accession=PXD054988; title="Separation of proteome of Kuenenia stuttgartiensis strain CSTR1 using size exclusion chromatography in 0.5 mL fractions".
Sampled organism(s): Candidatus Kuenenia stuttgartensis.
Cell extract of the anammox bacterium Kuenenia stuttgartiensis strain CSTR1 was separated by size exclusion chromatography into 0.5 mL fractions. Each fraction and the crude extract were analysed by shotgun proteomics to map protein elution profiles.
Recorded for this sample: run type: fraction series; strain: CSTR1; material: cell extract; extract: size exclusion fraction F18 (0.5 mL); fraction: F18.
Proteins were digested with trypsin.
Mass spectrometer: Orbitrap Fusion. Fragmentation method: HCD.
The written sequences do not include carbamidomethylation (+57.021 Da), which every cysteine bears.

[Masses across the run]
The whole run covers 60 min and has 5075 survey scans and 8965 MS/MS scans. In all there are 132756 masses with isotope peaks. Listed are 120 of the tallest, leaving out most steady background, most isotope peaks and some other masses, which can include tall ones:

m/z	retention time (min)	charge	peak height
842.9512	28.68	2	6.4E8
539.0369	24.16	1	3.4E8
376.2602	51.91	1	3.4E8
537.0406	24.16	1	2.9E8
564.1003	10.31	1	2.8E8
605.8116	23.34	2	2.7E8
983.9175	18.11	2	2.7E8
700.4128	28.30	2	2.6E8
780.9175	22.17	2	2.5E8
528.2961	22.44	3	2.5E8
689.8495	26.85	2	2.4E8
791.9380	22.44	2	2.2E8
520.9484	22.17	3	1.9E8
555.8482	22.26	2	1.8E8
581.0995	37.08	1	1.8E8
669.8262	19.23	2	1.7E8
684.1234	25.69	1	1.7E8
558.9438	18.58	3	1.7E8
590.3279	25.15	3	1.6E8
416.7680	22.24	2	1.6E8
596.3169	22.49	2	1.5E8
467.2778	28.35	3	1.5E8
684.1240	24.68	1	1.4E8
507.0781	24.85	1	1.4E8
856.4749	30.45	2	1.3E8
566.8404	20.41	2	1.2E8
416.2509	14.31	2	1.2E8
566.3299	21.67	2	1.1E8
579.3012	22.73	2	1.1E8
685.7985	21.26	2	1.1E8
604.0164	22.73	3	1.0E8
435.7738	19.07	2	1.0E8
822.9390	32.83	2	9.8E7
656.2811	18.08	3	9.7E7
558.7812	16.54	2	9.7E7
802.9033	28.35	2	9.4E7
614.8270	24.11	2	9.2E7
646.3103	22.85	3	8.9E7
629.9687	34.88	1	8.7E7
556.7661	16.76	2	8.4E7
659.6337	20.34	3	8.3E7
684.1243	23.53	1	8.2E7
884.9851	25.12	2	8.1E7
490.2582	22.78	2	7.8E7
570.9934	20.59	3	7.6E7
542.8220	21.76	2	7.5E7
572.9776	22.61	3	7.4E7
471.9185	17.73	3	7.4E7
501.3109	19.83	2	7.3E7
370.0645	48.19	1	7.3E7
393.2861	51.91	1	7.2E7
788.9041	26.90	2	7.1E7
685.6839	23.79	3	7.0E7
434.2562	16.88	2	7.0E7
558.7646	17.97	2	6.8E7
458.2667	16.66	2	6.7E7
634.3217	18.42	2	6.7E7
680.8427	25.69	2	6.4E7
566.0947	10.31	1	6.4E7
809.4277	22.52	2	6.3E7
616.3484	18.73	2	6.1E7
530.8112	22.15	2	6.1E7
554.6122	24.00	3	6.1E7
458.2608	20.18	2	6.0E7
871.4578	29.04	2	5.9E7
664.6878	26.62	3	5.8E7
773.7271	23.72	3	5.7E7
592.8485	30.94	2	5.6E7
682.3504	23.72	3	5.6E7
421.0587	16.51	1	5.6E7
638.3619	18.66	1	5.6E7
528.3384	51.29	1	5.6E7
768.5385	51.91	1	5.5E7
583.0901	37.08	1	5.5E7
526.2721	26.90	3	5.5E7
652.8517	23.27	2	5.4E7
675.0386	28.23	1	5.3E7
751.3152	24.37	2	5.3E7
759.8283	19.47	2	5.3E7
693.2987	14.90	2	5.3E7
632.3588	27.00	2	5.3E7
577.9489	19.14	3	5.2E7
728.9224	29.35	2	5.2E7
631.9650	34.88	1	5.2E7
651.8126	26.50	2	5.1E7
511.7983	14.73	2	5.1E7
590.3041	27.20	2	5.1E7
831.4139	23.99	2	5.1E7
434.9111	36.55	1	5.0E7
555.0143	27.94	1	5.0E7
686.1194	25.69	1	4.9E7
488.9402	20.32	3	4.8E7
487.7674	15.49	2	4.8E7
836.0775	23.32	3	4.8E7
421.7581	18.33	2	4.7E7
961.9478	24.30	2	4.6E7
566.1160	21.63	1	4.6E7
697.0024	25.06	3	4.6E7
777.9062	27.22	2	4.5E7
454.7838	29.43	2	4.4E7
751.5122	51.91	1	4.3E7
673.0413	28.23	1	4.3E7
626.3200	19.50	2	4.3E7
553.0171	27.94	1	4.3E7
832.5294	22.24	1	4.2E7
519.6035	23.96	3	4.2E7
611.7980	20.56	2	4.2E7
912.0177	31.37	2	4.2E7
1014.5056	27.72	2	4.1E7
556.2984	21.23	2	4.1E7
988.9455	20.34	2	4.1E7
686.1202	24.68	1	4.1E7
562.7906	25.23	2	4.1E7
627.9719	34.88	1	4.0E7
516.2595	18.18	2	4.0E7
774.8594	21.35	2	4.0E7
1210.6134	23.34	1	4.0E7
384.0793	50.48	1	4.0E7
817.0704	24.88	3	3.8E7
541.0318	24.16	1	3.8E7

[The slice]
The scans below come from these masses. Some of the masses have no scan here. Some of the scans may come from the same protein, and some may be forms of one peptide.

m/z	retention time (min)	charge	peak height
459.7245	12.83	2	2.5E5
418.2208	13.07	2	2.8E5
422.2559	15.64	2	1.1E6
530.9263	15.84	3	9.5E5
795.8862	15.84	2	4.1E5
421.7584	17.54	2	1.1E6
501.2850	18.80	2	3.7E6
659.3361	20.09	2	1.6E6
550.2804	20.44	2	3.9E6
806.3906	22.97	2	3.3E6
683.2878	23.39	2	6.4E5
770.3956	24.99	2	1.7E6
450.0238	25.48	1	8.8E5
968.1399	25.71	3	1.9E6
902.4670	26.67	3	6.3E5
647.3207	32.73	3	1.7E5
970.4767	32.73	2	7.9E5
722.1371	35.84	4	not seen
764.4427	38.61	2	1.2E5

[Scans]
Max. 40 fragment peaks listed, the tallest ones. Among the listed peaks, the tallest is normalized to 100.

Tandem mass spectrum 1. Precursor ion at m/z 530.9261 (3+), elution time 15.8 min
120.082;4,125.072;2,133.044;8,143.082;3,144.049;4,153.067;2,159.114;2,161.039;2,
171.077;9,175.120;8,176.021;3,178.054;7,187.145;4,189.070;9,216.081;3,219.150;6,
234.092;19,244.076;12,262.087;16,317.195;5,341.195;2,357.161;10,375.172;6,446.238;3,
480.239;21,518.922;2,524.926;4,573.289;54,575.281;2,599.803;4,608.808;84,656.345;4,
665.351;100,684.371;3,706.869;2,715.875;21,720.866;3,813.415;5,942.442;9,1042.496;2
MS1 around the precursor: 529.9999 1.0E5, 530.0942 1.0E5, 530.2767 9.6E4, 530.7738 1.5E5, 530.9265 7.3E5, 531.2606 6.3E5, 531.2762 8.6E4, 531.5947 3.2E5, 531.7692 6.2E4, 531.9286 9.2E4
Assignment: CTLASVGGNREEAAR, probability 99%
Matched peaks:
175.120  y1
317.195  y3
446.238  y4
575.281  y5
480.239  y9^2
573.289  y11^2
608.808  y12^2
665.351  y13^2
715.875  y14^2
262.087  b2
375.172  b3
942.442  y9-NH3
599.803  y12-H2O^2
656.345  y13-H2O^2
706.869  y14-H2O^2
244.076  b2-H2O
357.161  b3-H2O
133.044  a1
234.092  a2
524.926  precursor-H2O^3
143.082  internal-AA

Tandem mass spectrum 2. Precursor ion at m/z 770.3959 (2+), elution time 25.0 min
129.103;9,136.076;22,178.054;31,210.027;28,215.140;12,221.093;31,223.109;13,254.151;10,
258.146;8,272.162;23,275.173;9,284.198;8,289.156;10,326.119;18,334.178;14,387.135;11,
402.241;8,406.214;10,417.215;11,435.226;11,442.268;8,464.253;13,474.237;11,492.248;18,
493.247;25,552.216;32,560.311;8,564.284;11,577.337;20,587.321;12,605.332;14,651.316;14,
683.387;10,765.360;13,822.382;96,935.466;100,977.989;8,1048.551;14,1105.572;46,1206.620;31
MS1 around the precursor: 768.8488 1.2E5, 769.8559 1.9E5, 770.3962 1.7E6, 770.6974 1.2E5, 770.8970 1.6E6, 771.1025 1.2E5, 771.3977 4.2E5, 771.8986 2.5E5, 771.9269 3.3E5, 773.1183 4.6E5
Assignment: YGLTGIIGNSASMQK, probability 99%
Matched peaks:
275.173  y2
406.214  y3
493.247  y4
564.284  y5
651.316  y6
765.360  y7
822.382  y8
935.466  y9
1048.551  y10
1105.572  y11
1206.620  y12
221.093  b2
334.178  b3
435.226  b4
492.248  b5
605.332  b6
129.103  y1-H2O
258.146  y2-NH3
417.215  b4-H2O
474.237  b5-H2O
587.321  b6-H2O
464.253  a5
577.337  a6
215.140  internal-LT
254.151  internal-GLT-H2O
272.162  internal-GLT
284.198  internal-GII
136.076  immonium Y

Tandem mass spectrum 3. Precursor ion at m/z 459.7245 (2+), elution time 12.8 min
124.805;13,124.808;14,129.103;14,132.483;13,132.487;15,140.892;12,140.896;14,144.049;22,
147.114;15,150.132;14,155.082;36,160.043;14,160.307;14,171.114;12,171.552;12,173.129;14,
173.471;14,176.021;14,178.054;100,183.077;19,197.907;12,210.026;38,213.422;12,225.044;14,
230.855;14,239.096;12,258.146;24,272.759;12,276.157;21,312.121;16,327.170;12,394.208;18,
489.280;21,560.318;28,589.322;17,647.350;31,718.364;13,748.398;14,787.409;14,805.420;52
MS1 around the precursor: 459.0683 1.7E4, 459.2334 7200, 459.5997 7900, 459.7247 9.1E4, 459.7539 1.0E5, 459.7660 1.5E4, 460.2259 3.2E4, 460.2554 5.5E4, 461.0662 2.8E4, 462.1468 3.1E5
Assignment: EAEEALEK, probability 98%
Matched peaks:
147.114  y1
276.157  y2
589.322  y5
718.364  y6
129.103  y1-H2O
258.146  y2-H2O
183.077  b2-H2O
312.121  b3-H2O

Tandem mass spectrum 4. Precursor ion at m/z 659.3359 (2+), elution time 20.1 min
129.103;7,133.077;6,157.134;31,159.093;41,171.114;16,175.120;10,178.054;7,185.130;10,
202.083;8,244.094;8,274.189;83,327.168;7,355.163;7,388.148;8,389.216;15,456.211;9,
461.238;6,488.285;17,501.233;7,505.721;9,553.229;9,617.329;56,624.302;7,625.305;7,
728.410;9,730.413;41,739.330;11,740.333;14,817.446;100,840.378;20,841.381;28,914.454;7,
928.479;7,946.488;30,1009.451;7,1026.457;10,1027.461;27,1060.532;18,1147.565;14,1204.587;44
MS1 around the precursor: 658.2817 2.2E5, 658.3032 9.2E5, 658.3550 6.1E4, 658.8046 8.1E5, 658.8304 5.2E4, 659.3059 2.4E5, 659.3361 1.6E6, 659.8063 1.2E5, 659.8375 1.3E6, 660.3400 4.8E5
Assignment: IGSNESIEVDVR, probability 99%
Matched peaks:
175.120  y1
274.189  y2
389.216  y3
488.285  y4
617.329  y5
730.413  y6
817.446  y7
946.488  y8
1060.532  y9
1147.565  y10
1204.587  y11
171.114  b2
501.233  b5
928.479  y8-H2O
355.163  b4-NH3
1027.461  b10-NH3
202.083  internal-SN
244.094  internal-NE
388.148  internal-GSNE

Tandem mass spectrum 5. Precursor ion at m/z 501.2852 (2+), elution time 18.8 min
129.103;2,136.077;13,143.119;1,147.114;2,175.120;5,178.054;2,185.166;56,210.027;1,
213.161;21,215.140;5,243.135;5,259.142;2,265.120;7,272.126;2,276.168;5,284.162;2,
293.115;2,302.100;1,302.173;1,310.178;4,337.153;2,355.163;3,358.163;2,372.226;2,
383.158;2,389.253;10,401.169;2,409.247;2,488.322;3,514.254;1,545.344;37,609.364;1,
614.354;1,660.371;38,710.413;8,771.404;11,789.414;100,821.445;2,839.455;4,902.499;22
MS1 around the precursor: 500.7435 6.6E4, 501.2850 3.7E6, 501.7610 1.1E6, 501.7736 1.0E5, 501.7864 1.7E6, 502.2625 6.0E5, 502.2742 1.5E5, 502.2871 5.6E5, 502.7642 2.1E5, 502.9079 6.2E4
Assignment: VLEDGVITR, probability 99%
Matched peaks:
175.120  y1
276.168  y2
389.253  y3
488.322  y4
545.344  y5
660.371  y6
789.414  y7
902.499  y8
213.161  b2
514.254  b5
259.142  y2-NH3
372.226  y3-NH3
771.404  y7-H2O
185.166  a2
215.140  internal-IT
243.135  internal-LE
272.126  internal-DGV
302.100  internal-EDG
358.163  internal-LED
401.169  internal-EDGV
Another precursor seems to contribute: YETSLVYK [z=2] - y1 147.114, b2 293.115, y2 310.178, y3 409.247, y5 609.364, y6 710.413, y7 839.455

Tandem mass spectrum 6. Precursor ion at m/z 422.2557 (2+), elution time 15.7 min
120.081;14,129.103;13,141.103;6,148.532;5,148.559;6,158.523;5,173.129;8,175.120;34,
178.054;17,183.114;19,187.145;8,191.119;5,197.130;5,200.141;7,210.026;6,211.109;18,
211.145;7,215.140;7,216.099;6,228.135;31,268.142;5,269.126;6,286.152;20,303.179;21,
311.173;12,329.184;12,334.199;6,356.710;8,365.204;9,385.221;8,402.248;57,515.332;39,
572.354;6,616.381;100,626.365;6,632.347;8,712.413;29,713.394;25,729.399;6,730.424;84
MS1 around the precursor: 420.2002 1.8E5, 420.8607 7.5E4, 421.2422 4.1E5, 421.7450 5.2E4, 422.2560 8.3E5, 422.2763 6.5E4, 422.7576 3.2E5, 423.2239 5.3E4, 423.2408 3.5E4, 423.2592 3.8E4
Assignment: INTLVQR, probability 99%
Matched peaks:
175.120  y1
303.179  y2
402.248  y3
515.332  y4
616.381  y5
730.424  y6
228.135  b2
329.184  b3
286.152  y2-NH3
385.221  y3-NH3
712.413  y6-H2O
713.394  y6-NH3
356.710  y6-H2O^2
211.109  b2-NH3
311.173  b3-H2O
200.141  a2
187.145  internal-TL-CO
197.130  internal-TL-H2O
215.140  internal-TL
216.099  internal-NT

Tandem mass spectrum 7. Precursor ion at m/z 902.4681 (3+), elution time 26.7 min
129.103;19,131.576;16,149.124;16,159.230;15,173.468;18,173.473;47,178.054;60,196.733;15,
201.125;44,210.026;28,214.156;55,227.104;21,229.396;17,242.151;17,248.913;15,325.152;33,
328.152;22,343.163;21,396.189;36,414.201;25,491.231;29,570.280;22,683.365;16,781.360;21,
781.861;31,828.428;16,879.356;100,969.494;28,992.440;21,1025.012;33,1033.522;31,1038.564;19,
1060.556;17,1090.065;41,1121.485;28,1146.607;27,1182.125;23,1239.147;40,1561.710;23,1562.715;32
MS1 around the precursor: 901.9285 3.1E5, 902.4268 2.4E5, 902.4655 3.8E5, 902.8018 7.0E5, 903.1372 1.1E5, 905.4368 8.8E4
Assignment: EVNALLQTYKIENEADLDKELEK, probability 90%
Matched peaks:
1060.556  y9
969.494  y16^2
1033.522  y17^2
1090.065  y18^2
1146.607  y19^2
1182.125  y20^2
1239.147  y21^2
343.163  b3
414.201  b4
129.103  y1-H2O
828.428  y14-H2O^2
1025.012  y17-NH3^2
325.152  b3-H2O
396.189  b4-H2O
201.125  a2

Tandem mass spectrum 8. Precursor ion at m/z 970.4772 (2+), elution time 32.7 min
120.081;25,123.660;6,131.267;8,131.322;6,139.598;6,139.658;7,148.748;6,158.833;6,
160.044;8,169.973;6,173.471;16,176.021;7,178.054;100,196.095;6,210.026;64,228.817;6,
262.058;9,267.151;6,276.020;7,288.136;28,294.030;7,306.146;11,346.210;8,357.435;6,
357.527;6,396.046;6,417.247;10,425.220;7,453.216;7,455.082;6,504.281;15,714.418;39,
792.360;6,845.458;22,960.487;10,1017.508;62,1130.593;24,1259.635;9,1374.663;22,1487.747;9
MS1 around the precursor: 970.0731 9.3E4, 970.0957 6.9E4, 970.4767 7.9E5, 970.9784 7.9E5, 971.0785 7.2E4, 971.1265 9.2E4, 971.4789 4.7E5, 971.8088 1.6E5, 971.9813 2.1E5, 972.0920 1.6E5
Assignment: GTFFLDEIGDMPLSAQAK, probability 99%
Matched peaks:
346.210  y3
417.247  y4
504.281  y5
714.418  y7
845.458  y8
960.487  y9
1017.508  y10
1130.593  y11
1259.635  y12
1374.663  y13
1487.747  y14
306.146  b3
453.216  b4
288.136  b3-H2O
792.360  b7-H2O
425.220  a4
120.081  immonium F

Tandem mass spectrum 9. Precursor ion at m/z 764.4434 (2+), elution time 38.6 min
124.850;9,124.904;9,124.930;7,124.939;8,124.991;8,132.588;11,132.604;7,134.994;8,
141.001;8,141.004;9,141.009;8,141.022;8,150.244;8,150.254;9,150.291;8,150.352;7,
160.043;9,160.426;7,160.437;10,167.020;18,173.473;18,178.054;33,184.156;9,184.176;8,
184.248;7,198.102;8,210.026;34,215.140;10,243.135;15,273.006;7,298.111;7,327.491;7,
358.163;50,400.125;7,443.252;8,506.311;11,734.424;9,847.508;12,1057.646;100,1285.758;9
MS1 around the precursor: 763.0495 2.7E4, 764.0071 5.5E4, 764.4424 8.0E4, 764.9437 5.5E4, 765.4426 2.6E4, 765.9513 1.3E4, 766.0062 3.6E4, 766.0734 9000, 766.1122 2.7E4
Assignment: LEDIPLLLDAFIR, probability 50%; or LEDIPLLIDAFIR, probability 50%
Matched peaks (best match):
506.311  y4
734.424  y6
847.508  y7
1057.646  y9
1285.758  y11
243.135  b2
358.163  b3
215.140  a2

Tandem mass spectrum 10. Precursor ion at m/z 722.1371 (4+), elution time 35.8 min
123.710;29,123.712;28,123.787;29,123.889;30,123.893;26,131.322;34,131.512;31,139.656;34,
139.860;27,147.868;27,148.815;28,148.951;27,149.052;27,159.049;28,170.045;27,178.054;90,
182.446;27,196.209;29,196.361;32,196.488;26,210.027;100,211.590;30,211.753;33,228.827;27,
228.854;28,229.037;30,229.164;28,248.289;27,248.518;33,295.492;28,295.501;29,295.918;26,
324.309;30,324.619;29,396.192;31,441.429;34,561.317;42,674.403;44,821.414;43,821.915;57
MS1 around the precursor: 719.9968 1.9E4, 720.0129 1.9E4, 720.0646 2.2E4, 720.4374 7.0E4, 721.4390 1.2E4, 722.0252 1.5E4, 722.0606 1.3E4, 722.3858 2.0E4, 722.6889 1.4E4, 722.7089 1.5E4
Assignment: no confident match

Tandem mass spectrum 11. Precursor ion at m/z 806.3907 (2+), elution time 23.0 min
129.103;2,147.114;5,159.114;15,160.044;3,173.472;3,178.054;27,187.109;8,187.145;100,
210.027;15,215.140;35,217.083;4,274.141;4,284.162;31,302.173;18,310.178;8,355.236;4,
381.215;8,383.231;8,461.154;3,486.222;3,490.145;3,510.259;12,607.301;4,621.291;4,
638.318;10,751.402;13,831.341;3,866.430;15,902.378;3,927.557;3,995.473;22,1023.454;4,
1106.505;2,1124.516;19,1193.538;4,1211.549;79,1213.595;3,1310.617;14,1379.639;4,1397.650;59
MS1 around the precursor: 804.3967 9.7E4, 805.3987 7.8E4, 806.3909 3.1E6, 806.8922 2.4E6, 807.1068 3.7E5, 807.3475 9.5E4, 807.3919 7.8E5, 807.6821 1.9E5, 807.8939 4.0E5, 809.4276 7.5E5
Assignment: TISVSEEDLQEAYK, probability 99%
Matched peaks:
147.114  y1
310.178  y2
381.215  y3
510.259  y4
638.318  y5
751.402  y6
866.430  y7
995.473  y8
1124.516  y9
1211.549  y10
1310.617  y11
1397.650  y12
215.140  b2
302.173  b3
129.103  y1-H2O
621.291  y5-NH3
1106.505  y9-H2O
1193.538  y10-H2O
1379.639  y12-H2O
284.162  b3-H2O
383.231  b4-H2O
187.145  a2
159.114  internal-SV-CO
187.109  internal-SV
217.083  internal-SE
274.141  internal-SVS
461.154  internal-SEED
486.222  internal-EDLQ

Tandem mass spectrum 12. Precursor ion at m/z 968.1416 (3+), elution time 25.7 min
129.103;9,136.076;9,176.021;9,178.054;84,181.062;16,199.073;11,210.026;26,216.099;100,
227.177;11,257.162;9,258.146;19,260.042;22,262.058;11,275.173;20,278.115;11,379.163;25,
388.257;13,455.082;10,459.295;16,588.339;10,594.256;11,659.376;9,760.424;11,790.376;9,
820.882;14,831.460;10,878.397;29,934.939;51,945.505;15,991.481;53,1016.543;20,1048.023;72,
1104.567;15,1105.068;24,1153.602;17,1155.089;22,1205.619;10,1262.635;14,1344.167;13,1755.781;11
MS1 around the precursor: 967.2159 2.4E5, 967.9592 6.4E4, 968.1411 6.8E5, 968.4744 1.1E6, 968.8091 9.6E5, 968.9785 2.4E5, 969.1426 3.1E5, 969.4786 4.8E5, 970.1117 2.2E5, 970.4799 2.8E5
Assignment: SQYNTTILIIDDNEEHANATAEAIQK, probability 99%
Matched peaks:
275.173  y2
388.257  y3
459.295  y4
588.339  y5
659.376  y6
760.424  y7
831.460  y8
945.505  y9
1016.543  y10
1153.602  y11
820.882  y15^2
1755.781  y16
878.397  y16^2
934.939  y17^2
991.481  y18^2
1048.023  y19^2
1104.567  y20^2
1155.089  y21^2
1205.619  y22^2
1262.635  y23^2
1344.167  y24^2
216.099  b2
379.163  b3
594.256  b5
129.103  y1-H2O
257.162  y2-H2O
258.146  y2-NH3
199.073  b2-NH3
790.376  b7-H2O
227.177  internal-IL
278.115  internal-YN
136.076  immonium Y
1105.068  y20^2+i

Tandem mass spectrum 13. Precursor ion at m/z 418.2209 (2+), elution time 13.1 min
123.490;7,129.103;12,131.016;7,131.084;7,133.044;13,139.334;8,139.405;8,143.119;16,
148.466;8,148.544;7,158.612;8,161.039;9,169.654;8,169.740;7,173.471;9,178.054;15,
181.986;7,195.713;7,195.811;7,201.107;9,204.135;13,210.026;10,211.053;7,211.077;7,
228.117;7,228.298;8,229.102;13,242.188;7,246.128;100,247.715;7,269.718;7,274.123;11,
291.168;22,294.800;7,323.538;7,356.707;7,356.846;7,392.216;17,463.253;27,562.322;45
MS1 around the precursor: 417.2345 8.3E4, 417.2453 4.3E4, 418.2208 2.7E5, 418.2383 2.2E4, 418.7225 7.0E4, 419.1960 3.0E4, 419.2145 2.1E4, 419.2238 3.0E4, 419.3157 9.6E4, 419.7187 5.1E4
Assignment: CIVATSGK, probability 99%
Matched peaks:
204.135  y2
291.168  y3
392.216  y4
463.253  y5
562.322  y6
274.123  b2
129.103  y1-H2O
133.044  a1
246.128  a2

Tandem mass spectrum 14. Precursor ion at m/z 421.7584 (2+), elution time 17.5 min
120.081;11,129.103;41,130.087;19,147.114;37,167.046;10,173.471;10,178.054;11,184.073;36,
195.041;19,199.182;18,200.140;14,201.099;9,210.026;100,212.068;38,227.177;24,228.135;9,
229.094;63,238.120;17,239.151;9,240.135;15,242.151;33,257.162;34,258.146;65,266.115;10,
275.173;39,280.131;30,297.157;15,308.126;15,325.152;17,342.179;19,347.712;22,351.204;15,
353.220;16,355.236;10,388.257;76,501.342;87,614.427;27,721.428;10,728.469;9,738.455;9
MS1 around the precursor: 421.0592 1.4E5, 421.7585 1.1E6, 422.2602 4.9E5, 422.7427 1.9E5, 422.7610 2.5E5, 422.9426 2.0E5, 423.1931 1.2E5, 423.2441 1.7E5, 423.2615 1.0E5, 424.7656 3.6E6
Assignment: NNILLQK, probability 99%
Matched peaks:
147.114  y1
275.173  y2
388.257  y3
501.342  y4
614.427  y5
728.469  y6
229.094  b2
342.179  b3
129.103  y1-H2O
130.087  y1-NH3
257.162  y2-H2O
258.146  y2-NH3
212.068  b2-NH3
325.152  b3-NH3
201.099  a2
199.182  internal-IL-CO
200.140  internal-NI-CO
227.177  internal-IL
228.135  internal-NI
242.151  internal-LQ
355.236  internal-LLQ

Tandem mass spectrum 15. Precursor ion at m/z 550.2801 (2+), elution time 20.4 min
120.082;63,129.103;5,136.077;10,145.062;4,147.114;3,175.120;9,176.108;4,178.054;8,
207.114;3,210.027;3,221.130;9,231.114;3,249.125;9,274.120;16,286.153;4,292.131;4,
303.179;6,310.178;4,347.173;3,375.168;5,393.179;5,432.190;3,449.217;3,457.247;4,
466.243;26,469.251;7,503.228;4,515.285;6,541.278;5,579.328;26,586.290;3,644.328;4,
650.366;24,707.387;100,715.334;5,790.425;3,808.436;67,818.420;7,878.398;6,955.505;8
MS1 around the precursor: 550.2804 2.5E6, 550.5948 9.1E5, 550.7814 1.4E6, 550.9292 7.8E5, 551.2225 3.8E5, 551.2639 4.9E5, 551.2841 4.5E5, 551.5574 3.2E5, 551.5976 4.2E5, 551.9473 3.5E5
Assignment: GSFTGALYQR, probability 99%
Matched peaks:
175.120  y1
303.179  y2
466.243  y3
579.328  y4
650.366  y5
707.387  y6
808.436  y7
955.505  y8
145.062  b2
292.131  b3
393.179  b4
286.153  y2-NH3
449.217  y3-NH3
790.425  y7-H2O
469.251  y8-H2O^2
274.120  b3-H2O
375.168  b4-H2O
432.190  b5-H2O
503.228  b6-H2O
541.278  precursor-H2O^2
221.130  internal-FT-CO
231.114  internal-FT-H2O
249.125  internal-FT
120.082  immonium F
136.077  immonium Y

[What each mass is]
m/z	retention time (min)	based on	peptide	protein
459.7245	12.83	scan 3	EAEEALEK	psrA
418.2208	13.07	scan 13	CIVATSGK	zraR
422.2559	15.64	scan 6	INTLVQR	psrA
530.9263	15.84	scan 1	CTLASVGGNREEAAR	zraR
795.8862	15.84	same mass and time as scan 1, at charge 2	CTLASVGGNREEAAR	zraR
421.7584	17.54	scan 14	NNILLQK	zraR
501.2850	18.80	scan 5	VLEDGVITR	zraR
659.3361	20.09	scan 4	IGSNESIEVDVR	zraR
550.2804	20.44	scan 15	GSFTGALYQR	zraR
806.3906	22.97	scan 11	TISVSEEDLQEAYK	psrA
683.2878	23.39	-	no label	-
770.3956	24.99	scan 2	YGLTGIIGNSASMQK	zraR
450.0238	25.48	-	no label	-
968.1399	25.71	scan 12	SQYNTTILIIDDNEEHANATAEAIQK	zraR
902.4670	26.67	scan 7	EVNALLQTYKIENEADLDKELEK	psrA
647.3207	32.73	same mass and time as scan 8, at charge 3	GTFFLDEIGDMPLSAQAK	zraR
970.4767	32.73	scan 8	GTFFLDEIGDMPLSAQAK	zraR
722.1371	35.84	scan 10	no label	-
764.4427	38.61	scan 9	LEDIPLLLDAFIR (I or L uncertain)	zraR

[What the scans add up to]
- Scans 1, 2, 4, 5, 8, 9, 12, 13, 14 and 15: 10 peptides of Transcriptional regulatory protein ZraR (zraR, A0A6G7GXJ6, Kuenenia stuttgartiensis). These scans cover residues 2-27, 32-39, 129-135, 141-155, 221-230, 240-257, 261-281, 321-333 and 420-434 of its 453 residues.
- Scans 3, 6, 7 and 11: 4 peptides of Peptidyl-prolyl cis-trans isomerase ppiD (psrA, Q1Q5X6, Kuenenia stuttgartiensis). These scans cover residues 103-132, 165-178 and 197-204 of its 318 residues.